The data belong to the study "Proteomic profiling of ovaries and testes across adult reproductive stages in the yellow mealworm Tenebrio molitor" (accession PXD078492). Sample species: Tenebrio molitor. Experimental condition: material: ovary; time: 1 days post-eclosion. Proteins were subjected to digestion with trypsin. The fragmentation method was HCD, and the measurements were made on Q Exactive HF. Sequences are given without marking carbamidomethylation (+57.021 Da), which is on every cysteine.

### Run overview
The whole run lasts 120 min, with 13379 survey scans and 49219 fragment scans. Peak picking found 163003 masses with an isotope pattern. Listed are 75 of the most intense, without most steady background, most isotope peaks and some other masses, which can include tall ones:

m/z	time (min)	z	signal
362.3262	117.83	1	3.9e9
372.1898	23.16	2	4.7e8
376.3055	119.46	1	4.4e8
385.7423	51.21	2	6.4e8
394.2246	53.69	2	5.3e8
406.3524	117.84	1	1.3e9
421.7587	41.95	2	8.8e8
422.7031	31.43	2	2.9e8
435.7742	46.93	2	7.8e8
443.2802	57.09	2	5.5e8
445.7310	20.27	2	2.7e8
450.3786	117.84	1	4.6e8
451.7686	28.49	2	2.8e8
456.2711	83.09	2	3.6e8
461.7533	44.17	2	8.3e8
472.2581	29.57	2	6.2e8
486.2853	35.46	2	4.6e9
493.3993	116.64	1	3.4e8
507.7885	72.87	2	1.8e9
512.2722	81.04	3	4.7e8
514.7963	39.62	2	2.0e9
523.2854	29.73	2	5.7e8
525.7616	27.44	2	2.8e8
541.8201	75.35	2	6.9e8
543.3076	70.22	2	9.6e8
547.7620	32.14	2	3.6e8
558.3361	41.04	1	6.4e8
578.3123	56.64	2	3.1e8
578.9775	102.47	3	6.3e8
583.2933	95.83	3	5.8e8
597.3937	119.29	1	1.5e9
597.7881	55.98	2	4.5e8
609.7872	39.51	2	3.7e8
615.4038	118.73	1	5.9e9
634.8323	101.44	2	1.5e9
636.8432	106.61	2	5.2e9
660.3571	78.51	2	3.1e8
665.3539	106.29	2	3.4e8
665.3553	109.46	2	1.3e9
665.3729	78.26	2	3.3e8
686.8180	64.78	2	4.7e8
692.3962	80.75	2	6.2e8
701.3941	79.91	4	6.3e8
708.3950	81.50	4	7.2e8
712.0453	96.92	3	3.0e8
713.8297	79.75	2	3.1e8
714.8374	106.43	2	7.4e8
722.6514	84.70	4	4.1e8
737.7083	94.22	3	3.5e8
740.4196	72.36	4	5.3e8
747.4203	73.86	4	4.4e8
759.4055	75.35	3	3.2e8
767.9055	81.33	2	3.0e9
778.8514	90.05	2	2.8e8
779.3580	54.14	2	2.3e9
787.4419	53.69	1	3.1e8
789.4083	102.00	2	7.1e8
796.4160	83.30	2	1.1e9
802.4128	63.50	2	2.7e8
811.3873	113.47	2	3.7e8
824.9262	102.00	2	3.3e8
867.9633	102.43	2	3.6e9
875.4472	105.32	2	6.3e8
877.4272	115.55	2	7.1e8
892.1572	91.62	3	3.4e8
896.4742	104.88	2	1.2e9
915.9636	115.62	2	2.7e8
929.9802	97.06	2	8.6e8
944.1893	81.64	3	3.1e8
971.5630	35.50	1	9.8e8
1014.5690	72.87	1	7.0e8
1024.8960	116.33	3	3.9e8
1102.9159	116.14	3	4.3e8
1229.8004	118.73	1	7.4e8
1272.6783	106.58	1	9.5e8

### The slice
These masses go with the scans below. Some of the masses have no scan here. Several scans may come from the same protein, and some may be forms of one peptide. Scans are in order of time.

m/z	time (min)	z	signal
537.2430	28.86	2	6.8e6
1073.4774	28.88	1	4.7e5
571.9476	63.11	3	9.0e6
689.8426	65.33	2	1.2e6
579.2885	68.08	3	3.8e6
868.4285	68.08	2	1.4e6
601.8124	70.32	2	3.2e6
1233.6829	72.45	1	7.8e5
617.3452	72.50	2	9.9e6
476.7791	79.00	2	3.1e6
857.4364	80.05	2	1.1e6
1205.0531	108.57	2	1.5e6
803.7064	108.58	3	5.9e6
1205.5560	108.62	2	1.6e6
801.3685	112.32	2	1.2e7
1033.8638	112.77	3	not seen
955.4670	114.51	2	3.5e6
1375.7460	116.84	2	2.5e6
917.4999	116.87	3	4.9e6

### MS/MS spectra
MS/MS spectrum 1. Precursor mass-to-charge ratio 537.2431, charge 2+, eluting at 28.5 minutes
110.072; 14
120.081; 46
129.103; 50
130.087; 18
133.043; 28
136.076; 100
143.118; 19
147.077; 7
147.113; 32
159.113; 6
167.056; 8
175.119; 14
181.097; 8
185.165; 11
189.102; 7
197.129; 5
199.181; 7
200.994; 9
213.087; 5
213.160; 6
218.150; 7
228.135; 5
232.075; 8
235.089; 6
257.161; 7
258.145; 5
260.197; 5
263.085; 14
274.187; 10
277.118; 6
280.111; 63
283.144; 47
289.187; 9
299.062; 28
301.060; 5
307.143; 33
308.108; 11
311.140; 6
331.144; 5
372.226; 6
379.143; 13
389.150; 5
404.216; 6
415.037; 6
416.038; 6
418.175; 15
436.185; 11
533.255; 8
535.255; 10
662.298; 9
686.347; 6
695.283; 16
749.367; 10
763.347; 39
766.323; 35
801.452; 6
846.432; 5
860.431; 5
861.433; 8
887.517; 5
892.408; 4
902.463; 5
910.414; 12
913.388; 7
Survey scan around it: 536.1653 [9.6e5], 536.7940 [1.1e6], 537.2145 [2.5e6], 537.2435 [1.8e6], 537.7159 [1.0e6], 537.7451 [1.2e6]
Leading candidate: YFTEEDAAK (confident)
Peak identities: 136.076 is Imm-Y, 129.103 is y(1)-H2O, 283.144 is a(2), 120.081 is Imm-F, 763.347 is y(7), 147.113 is y(1), 130.087 is y(1)-NH3, 910.414 is y(8), 289.187 is y(3), 662.298 is y(6), 533.255 is y(5), 218.150 is y(2), 311.140 is b(2), 404.216 is y(4), 892.408 is y(8)-H2O
Probably mixed in: CFACVECK (2+), giving 307.143 is y(2), 308.108 is b(2), 379.143 is b(3), 436.185 is y(3), 535.255 is y(4), 695.283 is y(5), 766.323 is y(6), 913.388 is y(7)

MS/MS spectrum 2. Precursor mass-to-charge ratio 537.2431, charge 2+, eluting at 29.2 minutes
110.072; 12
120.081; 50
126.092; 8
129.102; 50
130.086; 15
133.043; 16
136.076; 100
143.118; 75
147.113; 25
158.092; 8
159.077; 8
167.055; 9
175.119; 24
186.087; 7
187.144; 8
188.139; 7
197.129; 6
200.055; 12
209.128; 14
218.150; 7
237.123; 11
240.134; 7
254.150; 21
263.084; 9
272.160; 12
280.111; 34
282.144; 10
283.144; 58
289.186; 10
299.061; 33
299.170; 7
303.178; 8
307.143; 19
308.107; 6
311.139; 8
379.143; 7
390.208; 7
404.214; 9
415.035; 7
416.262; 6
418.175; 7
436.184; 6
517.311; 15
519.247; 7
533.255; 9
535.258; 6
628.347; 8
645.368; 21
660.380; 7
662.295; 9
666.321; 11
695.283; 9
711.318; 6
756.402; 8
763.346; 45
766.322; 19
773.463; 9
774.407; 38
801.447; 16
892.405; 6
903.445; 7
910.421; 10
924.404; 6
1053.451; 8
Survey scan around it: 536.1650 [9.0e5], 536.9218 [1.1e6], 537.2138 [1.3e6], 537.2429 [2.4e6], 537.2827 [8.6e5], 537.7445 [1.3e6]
Same precursor as scan 1. The peaks in common include scan 1's y(1), y(2), y(3), y(4), y(5), y(6), y(7) and y(8).
Leading candidate: YFTEEDAAK (confident)
Peak identities: 136.076 is Imm-Y, 283.144 is a(2), 120.081 is Imm-F, 129.102 is y(1)-H2O, 763.346 is y(7), 147.113 is y(1), 130.086 is y(1)-NH3, 272.160 is y(3)-NH3, 910.421 is y(8), 289.186 is y(3), 662.295 is y(6), 404.214 is y(4), 533.255 is y(5), 311.139 is b(2), 218.150 is y(2), 892.405 is y(8)-H2O

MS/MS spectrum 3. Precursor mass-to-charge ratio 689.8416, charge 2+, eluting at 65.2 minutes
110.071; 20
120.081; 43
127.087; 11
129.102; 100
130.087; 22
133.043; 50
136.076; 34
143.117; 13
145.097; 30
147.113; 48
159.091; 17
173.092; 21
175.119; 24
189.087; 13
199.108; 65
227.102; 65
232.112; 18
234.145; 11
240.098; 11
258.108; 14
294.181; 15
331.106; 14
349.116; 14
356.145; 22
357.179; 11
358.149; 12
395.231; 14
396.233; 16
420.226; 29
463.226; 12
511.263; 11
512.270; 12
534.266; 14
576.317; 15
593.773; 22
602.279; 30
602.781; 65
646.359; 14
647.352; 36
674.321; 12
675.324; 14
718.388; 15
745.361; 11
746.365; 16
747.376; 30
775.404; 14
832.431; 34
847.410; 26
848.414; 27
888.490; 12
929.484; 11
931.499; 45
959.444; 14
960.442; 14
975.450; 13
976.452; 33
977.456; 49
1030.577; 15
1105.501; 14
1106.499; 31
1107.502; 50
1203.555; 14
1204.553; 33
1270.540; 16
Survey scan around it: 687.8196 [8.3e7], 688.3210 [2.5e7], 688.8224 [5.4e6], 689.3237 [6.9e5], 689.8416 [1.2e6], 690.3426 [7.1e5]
Leading candidate: TSCVVNAAGVWSK (confident)
Peak identities: 129.102 is y(1)-H2O, 133.043 is Imm-C(cam), 147.113 is y(1), 931.499 is y(9), 647.352 is y(6), 832.431 is y(8), 420.226 is y(3), 130.087 is y(1)-NH3, 159.091 is Imm-W, 576.317 is y(5), 718.388 is y(7), 1030.577 is y(10), 349.116 is b(3), 331.106 is b(3)-H2O, 189.087 is b(2), 234.145 is y(2)

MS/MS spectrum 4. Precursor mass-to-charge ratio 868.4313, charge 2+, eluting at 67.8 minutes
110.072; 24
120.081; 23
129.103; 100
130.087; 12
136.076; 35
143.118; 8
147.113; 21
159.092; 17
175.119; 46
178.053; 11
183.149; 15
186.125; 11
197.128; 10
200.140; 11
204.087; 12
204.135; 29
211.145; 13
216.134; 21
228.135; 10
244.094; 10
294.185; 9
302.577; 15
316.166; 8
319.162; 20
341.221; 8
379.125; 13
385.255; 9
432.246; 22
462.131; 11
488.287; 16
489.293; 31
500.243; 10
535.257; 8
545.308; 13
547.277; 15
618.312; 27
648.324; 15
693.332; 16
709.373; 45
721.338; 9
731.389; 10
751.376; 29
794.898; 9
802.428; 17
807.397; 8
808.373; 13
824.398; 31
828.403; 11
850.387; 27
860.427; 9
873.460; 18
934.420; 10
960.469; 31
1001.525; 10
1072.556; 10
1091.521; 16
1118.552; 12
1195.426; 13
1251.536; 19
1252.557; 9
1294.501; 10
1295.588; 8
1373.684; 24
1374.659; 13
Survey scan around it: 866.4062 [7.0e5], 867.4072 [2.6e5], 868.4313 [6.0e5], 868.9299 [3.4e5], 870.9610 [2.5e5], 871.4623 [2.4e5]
Leading candidate: FSKGDEAQAAIADLDGK (confident)
Peak identities: 129.103 is y(1)-H2O, 204.135 is y(2), 751.376 is y(15)²⁺, 618.312 is y(6), 120.081 is Imm-F, 432.246 is y(4), 147.113 is y(1), 319.162 is y(3), 873.460 is y(9), 802.428 is y(8), 547.277 is y(5), 1118.552 is b(11), 130.087 is y(1)-NH3, 186.125 is y(2)-H2O, 731.389 is y(7), 934.420 is b(9), 1001.525 is y(10), 1072.556 is y(11), 794.898 is y(16)²⁺, 535.257 is b(5)

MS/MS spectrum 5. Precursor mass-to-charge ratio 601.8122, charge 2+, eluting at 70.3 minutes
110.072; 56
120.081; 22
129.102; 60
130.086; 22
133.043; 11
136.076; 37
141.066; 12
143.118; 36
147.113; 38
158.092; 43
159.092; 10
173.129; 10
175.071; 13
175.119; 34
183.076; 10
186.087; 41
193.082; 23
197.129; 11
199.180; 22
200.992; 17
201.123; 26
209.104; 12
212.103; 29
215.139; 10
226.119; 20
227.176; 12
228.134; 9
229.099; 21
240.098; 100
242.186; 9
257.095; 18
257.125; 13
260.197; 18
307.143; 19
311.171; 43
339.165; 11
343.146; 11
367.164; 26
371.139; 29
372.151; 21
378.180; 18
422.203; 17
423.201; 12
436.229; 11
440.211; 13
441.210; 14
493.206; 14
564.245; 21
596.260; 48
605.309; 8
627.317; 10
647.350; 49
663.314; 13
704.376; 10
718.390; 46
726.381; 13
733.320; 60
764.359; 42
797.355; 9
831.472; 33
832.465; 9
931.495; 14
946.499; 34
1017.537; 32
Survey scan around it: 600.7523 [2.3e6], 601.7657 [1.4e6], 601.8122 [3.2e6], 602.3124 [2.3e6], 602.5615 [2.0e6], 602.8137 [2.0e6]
Leading candidate: NAADIAPVFER (confident)
Peak identities: 240.098 is b(3)-NH3, 647.350 is y(5), 718.390 is y(6), 158.092 is a(2), 186.087 is b(2), 946.499 is y(8), 175.119 is y(1), 831.472 is y(7), 1017.537 is y(9), 120.081 is Imm-F, 372.151 is b(4), 257.125 is b(3)

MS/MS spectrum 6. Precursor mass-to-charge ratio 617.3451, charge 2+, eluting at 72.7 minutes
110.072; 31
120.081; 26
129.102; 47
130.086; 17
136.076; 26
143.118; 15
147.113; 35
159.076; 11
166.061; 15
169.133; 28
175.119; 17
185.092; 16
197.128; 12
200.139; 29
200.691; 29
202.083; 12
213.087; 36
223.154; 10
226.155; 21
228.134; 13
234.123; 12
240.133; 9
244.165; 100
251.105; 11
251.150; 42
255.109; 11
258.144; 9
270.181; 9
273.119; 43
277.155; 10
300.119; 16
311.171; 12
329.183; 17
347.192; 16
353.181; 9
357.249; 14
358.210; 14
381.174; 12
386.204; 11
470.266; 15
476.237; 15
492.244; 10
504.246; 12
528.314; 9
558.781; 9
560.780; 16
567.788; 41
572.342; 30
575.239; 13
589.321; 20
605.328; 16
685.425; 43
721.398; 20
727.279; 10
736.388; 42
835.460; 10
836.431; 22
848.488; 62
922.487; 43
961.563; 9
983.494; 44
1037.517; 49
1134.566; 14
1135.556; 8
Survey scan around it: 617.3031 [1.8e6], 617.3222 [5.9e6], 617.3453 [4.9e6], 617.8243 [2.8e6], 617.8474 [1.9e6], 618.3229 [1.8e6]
Leading candidate: ASNLYITNLPK (confident)
Peak identities: 244.165 is y(2), 848.488 is y(7), 129.102 is y(1)-H2O, 685.425 is y(6), 273.119 is b(3), 147.113 is y(1), 572.342 is y(5), 136.076 is Imm-Y, 226.155 is y(2)-H2O, 130.086 is y(1)-NH3, 329.183 is internal ITN, 357.249 is y(3), 358.210 is a(4), 311.171 is internal ITN-H2O, 255.109 is b(3)-H2O, 159.076 is b(2), 386.204 is b(4), 492.244 is internal YITN, 961.563 is y(8)

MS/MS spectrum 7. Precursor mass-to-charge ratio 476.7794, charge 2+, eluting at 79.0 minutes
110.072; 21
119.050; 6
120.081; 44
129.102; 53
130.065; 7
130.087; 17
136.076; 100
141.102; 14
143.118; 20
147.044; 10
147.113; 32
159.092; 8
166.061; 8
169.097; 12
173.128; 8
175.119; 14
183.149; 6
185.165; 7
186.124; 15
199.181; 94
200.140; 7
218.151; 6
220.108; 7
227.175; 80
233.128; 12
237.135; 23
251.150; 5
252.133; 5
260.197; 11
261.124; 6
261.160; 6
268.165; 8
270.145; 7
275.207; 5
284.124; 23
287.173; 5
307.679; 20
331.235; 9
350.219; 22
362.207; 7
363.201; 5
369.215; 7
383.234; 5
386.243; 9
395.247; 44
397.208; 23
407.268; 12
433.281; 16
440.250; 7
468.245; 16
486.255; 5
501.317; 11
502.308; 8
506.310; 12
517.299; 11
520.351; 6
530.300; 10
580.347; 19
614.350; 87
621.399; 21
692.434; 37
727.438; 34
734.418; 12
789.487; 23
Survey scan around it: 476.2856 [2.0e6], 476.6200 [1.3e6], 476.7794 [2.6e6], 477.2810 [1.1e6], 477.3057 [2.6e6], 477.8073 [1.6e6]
Leading candidate: YPATLFLK (confident)
Peak identities: 136.076 is Imm-Y, 129.102 is y(1)-H2O, 395.247 is y(7)²⁺, 120.081 is Imm-F, 692.434 is y(6), 147.113 is y(1), 789.487 is y(7), 621.399 is y(5), 130.087 is y(1)-NH3, 233.128 is a(2), 407.268 is y(3), 260.197 is y(2), 530.300 is internal PATLF, 386.243 is y(7)-H2O²⁺, 362.207 is internal TLF, 270.145 is internal PAT, 520.351 is y(4), 261.124 is b(2), 252.133 is internal PAT-H2O
Probably mixed in: VHLVGIDIFTGKK (3+), giving 237.135 is b(2), 275.207 is y(2), 350.219 is b(3), 506.310 is b(5), 580.347 is y(5), 734.418 is b(7)

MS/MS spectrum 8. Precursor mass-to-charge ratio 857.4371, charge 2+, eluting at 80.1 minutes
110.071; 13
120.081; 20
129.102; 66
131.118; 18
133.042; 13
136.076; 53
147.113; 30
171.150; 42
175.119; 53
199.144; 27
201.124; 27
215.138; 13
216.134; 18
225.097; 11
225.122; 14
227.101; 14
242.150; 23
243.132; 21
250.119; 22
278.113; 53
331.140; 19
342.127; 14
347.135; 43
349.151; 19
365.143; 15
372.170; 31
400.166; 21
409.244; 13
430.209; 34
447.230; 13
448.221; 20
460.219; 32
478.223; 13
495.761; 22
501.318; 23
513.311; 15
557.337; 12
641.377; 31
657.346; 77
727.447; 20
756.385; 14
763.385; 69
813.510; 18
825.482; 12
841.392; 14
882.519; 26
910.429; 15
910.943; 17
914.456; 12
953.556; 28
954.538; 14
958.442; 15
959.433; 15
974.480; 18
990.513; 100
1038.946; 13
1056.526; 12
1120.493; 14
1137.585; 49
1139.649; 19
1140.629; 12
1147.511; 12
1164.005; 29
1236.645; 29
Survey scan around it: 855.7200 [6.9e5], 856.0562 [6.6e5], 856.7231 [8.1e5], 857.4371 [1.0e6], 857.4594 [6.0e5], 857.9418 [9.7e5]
Leading candidate: NYSIVFPHDQPLAGR (confident)
Peak identities: 990.513 is y(9), 175.119 is y(1), 278.113 is b(2), 136.076 is Imm-Y, 1137.585 is y(10), 347.135 is b(3)-H2O, 460.219 is b(4)-H2O, 641.377 is y(6), 1236.645 is y(11), 242.150 is internal LAG, 495.761 is y(9)²⁺, 250.119 is a(2), 120.081 is Imm-F, 365.143 is b(3), 513.311 is y(5), 756.385 is y(7), 110.071 is Imm-H, 478.223 is b(4), 447.230 is y(8)²⁺

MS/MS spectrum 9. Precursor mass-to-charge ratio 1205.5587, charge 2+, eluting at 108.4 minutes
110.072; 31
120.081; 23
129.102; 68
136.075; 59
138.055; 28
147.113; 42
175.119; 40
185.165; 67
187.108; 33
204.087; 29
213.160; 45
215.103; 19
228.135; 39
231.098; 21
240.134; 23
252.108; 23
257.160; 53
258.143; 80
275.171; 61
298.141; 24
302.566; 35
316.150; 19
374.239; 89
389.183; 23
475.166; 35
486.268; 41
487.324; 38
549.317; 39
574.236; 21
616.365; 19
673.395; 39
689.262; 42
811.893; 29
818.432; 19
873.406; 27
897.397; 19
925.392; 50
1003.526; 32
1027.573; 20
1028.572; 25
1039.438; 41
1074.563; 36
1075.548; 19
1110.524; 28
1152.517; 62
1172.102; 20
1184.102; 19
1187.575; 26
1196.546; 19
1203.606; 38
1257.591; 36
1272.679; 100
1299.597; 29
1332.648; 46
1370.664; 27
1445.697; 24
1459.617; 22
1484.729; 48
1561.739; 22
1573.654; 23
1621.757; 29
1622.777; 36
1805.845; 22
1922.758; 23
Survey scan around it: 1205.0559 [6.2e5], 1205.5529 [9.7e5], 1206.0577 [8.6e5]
Leading candidate: DVTEEDVHNLFCNYGEIVQK with an M+1 precursor (confident)
Peak identities: 374.239 is y(3), 258.143 is y(2)-NH3, 129.102 is y(1)-H2O, 185.165 is internal IV-CO, 1152.517 is b(10), 275.171 is y(2), 136.075 is Imm-Y, 257.160 is y(2)-H2O, 925.392 is b(8), 1484.729 is y(12), 213.160 is internal IV, 147.113 is y(1), 689.262 is b(6), 1039.438 is b(9), 228.135 is internal NL, 487.324 is y(4), 1257.591 is y(10), 475.166 is internal TEED, 187.108 is a(2), 110.072 is Imm-H, 1299.597 is b(11), 1110.524 is y(9), 1370.664 is y(11), 298.141 is b(3)-H2O, 120.081 is Imm-F, 1573.654 is b(13), 252.108 is internal HN, 1459.617 is b(12), 574.236 is b(5), 231.098 is internal TE, 1196.546 is parent-NH3²⁺, 818.432 is y(7)-H2O, 215.103 is b(2), 897.397 is a(8), 316.150 is b(3), 616.365 is y(5)

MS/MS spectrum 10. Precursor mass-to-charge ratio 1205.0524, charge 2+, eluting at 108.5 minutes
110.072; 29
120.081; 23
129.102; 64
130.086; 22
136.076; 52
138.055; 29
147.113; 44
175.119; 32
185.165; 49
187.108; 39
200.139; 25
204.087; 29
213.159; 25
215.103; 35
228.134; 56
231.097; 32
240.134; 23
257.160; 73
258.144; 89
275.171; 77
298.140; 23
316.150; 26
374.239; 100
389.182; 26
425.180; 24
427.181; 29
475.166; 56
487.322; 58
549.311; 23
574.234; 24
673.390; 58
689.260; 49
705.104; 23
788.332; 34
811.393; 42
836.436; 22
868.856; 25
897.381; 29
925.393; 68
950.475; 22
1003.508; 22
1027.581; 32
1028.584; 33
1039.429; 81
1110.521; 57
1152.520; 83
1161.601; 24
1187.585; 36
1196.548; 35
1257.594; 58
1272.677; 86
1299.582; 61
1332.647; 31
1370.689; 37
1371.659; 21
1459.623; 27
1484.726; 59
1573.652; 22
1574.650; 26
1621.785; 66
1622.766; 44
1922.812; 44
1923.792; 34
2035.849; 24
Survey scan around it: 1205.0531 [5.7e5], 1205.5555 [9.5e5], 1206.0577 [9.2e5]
Leading candidate: DVTEEDVHNLFCNYGEIVQK (confident)
Peak identities: 374.239 is y(3), 258.144 is y(2)-NH3, 1152.520 is b(10), 1039.429 is b(9), 275.171 is y(2), 257.160 is y(2)-H2O, 925.393 is b(8), 1621.785 is y(13), 129.102 is y(1)-H2O, 1299.582 is b(11), 1484.726 is y(12), 673.390 is y(6), 487.322 is y(4), 1257.594 is y(10), 1110.521 is y(9), 475.166 is internal TEED, 228.134 is internal NL, 136.076 is Imm-Y, 185.165 is internal IV-CO, 689.260 is b(6), 1922.812 is b(16), 147.113 is y(1), 811.393 is y(13)²⁺, 187.108 is a(2), 1370.689 is y(11), 1196.548 is parent-NH3²⁺, 215.103 is b(2), 788.332 is b(7), 231.097 is internal TE, 427.181 is b(4)-H2O, 110.072 is Imm-H, 897.381 is b(15)²⁺, 1459.623 is b(12), 1574.650 is b(13) iso1, 316.150 is b(3), 213.159 is internal IV, 868.856 is b(14)²⁺, 200.139 is internal NL-CO, 574.234 is b(5), 2035.849 is b(17), 120.081 is Imm-F, 298.140 is b(3)-H2O, 836.436 is y(7), 130.086 is y(1)-NH3, 1573.652 is b(13)

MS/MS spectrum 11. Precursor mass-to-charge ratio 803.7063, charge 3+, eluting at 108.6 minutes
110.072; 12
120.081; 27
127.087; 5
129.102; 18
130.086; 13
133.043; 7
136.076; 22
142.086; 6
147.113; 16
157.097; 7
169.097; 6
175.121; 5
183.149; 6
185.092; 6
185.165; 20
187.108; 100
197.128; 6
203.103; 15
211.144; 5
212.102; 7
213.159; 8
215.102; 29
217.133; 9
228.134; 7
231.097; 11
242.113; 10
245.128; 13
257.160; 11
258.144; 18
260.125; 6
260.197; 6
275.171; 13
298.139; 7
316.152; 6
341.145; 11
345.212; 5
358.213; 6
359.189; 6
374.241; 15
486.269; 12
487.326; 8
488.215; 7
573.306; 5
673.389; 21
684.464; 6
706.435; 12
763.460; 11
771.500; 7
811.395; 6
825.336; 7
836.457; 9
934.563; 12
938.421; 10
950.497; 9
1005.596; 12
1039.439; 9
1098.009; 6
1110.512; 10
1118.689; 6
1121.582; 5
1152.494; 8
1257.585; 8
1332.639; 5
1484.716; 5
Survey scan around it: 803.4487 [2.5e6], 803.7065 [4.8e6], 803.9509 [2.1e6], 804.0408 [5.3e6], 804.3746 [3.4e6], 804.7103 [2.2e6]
Same neutral mass as scan 10, in a different charge state and at about the same time. The peaks in common include that scan's y(2), y(3), y(4), y(6), y(9), y(10), y(12) and y(13)²⁺.
Leading candidate: DVTEEDVHNLFCNYGEIVQK (confident)
Peak identities: 187.108 is a(2), 215.102 is b(2), 120.081 is Imm-F, 136.076 is Imm-Y, 673.389 is y(6), 185.165 is internal IV-CO, 129.102 is y(1)-H2O, 258.144 is y(2)-NH3, 147.113 is y(1), 203.103 is internal TE-CO, 374.241 is y(3), 275.171 is y(2), 130.086 is y(1)-NH3, 110.072 is Imm-H, 257.160 is y(2)-H2O, 231.097 is internal TE, 1110.512 is y(9), 950.497 is y(8), 1039.439 is b(9), 836.457 is y(7), 213.159 is internal IV, 487.326 is y(4), 1257.585 is y(10), 133.043 is Imm-C(cam), 298.139 is b(3)-H2O, 228.134 is internal NL, 316.152 is b(3), 1098.009 is y(18)²⁺, 811.395 is y(13)²⁺, 1484.716 is y(12)

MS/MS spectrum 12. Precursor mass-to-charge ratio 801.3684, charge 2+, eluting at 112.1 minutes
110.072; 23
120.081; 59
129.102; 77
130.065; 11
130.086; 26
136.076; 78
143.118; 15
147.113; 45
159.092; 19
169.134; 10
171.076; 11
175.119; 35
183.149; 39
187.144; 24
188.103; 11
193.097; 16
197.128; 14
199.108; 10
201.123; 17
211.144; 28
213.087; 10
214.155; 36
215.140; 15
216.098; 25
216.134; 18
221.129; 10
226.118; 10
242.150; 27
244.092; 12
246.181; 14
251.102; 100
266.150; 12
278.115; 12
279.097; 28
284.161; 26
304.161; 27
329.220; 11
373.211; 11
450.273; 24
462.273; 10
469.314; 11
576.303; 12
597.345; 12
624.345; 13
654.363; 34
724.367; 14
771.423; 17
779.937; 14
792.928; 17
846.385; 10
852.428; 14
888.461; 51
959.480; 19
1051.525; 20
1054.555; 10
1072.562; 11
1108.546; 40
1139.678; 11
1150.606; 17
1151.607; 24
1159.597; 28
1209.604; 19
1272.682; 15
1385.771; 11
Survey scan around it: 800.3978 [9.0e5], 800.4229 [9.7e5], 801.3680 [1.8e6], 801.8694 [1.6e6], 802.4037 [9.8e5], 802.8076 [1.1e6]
Leading candidate: DYNTGYSFGFGFVK (confident)
Peak identities: 251.102 is a(2), 136.076 is Imm-Y, 129.102 is y(1)-H2O, 120.081 is Imm-F, 888.461 is y(8), 147.113 is y(1), 1108.546 is y(10), 654.363 is y(6), 279.097 is b(2), 130.086 is y(1)-NH3, 450.273 is y(4), 1051.525 is y(9), 1209.604 is y(11), 246.181 is y(2), 597.345 is y(5)

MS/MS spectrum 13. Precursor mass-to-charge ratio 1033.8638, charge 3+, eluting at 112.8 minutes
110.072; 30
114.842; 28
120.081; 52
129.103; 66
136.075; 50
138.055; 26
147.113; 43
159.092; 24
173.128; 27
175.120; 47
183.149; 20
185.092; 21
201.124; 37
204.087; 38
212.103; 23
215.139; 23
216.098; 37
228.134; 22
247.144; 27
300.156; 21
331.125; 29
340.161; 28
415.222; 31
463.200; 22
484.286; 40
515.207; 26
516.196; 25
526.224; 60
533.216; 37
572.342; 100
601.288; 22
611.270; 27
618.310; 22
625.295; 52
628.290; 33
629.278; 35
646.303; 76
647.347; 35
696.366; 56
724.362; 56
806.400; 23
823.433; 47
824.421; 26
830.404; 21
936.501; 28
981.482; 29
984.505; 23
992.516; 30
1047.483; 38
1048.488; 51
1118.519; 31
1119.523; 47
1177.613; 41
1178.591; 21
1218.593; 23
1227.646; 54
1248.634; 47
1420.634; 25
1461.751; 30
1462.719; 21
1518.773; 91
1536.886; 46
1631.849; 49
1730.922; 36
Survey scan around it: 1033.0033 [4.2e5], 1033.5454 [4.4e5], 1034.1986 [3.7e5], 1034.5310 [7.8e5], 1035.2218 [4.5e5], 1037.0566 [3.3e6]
Leading candidate: TTDTNIPNQADVVVIGGGVAGCSLLYHLSK (fairly confident)
Peak identities: 1518.773 is y(15), 646.303 is b(6), 129.103 is y(1)-H2O, 526.224 is internal PNQAD, 1227.646 is y(24)²⁺, 625.295 is internal PNQADV, 136.075 is Imm-Y, 1631.849 is y(16), 1248.634 is y(11), 147.113 is y(1), 1177.613 is y(10), 484.286 is y(4), 533.216 is b(5), 1730.922 is y(17), 629.278 is b(6)-NH3, 647.347 is y(5), 628.290 is b(6)-H2O, 1461.751 is y(14), 110.072 is Imm-H, 331.125 is internal DTN, 340.161 is internal PNQ, 515.207 is b(5)-H2O, 516.196 is b(5)-NH3, 228.134 is internal IGG, 618.310 is a(6), 185.092 is b(2)-H2O

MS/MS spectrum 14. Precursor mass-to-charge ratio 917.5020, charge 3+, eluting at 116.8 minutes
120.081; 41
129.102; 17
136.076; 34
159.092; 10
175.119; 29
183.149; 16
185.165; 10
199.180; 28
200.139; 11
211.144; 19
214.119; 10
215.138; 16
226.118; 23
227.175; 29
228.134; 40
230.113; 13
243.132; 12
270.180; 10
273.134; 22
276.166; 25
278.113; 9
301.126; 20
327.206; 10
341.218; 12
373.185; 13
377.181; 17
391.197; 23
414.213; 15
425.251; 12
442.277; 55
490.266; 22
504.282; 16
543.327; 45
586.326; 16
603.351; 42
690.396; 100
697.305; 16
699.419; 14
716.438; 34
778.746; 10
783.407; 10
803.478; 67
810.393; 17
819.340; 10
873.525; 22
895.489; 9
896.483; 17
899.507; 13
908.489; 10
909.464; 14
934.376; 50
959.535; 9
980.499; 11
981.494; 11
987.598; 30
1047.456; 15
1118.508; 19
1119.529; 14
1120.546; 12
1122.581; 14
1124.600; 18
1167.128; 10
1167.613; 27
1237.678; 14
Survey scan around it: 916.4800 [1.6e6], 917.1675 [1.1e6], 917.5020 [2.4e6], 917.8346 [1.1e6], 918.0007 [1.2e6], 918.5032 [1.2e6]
Leading candidate: LIVNYIPQFSTEEDLALIFTPIGR with an M+1 precursor (fairly confident)
Peak identities: 690.396 is y(6), 803.478 is y(7), 442.277 is y(4), 543.327 is y(5), 603.351 is b(5), 120.081 is Imm-F, 136.076 is Imm-Y, 716.438 is b(6), 987.598 is y(9), 175.119 is y(1), 227.175 is b(2), 199.180 is a(2), 226.118 is internal PQ, 391.197 is internal NYI, 490.266 is internal IVNY, 211.144 is internal IP, 377.181 is internal VNY, 183.149 is internal IP-CO, 586.326 is b(5)-NH3, 699.419 is b(6)-NH3, 373.185 is internal PQF, 425.251 is y(4)-NH3, 214.119 is internal VN, 327.206 is internal IVN, 278.113 is internal NY

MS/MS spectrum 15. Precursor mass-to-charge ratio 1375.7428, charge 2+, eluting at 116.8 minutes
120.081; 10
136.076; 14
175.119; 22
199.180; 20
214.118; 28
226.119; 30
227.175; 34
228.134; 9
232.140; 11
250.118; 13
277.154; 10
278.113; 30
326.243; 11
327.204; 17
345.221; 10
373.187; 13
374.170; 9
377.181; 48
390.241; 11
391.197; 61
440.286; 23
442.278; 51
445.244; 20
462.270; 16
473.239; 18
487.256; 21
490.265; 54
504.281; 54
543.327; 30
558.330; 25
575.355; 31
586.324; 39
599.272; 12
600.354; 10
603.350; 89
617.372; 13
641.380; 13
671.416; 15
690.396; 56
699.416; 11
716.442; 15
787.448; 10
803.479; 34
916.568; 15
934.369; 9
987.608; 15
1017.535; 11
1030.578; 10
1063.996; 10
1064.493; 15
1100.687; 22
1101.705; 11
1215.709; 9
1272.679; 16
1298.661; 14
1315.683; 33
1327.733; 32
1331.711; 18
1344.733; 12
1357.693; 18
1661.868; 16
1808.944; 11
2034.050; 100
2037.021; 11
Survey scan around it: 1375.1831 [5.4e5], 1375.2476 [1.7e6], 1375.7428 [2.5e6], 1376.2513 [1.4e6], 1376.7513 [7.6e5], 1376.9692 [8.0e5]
Leading candidate: LIVNYIPQFSTEEDLALIFTPIGR with an M+1 precursor (confident)
Peak identities: 2034.050 is y(18), 603.350 is b(5), 391.197 is internal NYI, 690.396 is y(6), 490.265 is internal IVNY, 442.278 is y(4), 377.181 is internal VNY, 586.324 is b(5)-NH3, 227.175 is b(2), 803.479 is y(7), 1327.733 is y(12)-NH3, 575.355 is a(5), 543.327 is y(5), 226.119 is internal PQ, 278.113 is internal NY, 214.118 is internal VN, 440.286 is b(4), 175.119 is y(1), 1100.687 is y(10), 199.180 is a(2), 327.204 is internal IVN, 1661.868 is y(15), 916.568 is y(8), 987.608 is y(9), 716.442 is b(6), 136.076 is Imm-Y, 250.118 is internal NY-CO, 373.187 is internal PQF, 1344.733 is y(12), 232.140 is y(2), 699.416 is b(6)-NH3, 1017.535 is y(18)²⁺, 326.243 is b(3), 1808.944 is y(16), 277.154 is internal YI, 345.221 is y(3), 120.081 is Imm-F, 1215.709 is y(11)

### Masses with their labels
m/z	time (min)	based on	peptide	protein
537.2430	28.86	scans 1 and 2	YFTEEDAAK	non-specific serine/threonine protein kinase (A0A8J6L311)
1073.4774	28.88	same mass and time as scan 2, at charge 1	YFTEEDAAK	non-specific serine/threonine protein kinase (A0A8J6L311)
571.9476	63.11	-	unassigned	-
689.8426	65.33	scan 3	TSCVVNAAGVWSK	Sarcosine dehydrogenase, mitochondrial (A0A8J6HFE9)
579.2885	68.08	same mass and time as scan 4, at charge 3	FSKGDEAQAAIADLDGK	non-specific serine/threonine protein kinase (A0A8J6L311)
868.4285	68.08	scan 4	FSKGDEAQAAIADLDGK	non-specific serine/threonine protein kinase (A0A8J6L311)
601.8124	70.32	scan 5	NAADIAPVFER	Sarcosine dehydrogenase, mitochondrial (A0A8J6HFE9)
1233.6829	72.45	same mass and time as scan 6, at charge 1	ASNLYITNLPK	non-specific serine/threonine protein kinase (A0A8J6L311)
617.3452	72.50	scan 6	ASNLYITNLPK	non-specific serine/threonine protein kinase (A0A8J6L311)
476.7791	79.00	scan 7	YPATLFLK	Sarcosine dehydrogenase, mitochondrial (A0A8J6HFE9)
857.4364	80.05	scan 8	NYSIVFPHDQPLAGR	Sarcosine dehydrogenase, mitochondrial (A0A8J6HFE9)
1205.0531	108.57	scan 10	DVTEEDVHNLFCNYGEIVQK	non-specific serine/threonine protein kinase (A0A8J6L311)
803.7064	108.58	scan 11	DVTEEDVHNLFCNYGEIVQK	non-specific serine/threonine protein kinase (A0A8J6L311)
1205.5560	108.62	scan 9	DVTEEDVHNLFCNYGEIVQK with an M+1 precursor	non-specific serine/threonine protein kinase (A0A8J6L311)
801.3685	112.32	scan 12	DYNTGYSFGFGFVK	non-specific serine/threonine protein kinase (A0A8J6L311)
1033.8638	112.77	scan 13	TTDTNIPNQADVVVIGGGVAGCSLLYHLSK	Sarcosine dehydrogenase, mitochondrial (A0A8J6HFE9)
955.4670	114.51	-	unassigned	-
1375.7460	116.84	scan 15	LIVNYIPQFSTEEDLALIFTPIGR with an M+1 precursor	non-specific serine/threonine protein kinase (A0A8J6L311)
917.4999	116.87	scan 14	LIVNYIPQFSTEEDLALIFTPIGR with an M+1 precursor	non-specific serine/threonine protein kinase (A0A8J6L311)

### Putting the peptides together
- Scans 1, 2, 4, 6, 9, 10, 11, 12, 14 and 15: 6 peptides of non-specific serine/threonine protein kinase (GEV33_012976, A0A8J6L311). These scans cover residues 828-851, 860-882, 911-941 and 960-976 of its 1061 residues.
- Scans 3, 5, 7, 8 and 13: 5 peptides of Sarcosine dehydrogenase, mitochondrial (GEV33_009645, A0A8J6HFE9). These scans cover residues 25-54, 327-337, 1096-1108, 1299-1313 and 1726-1733 of its 1759 residues.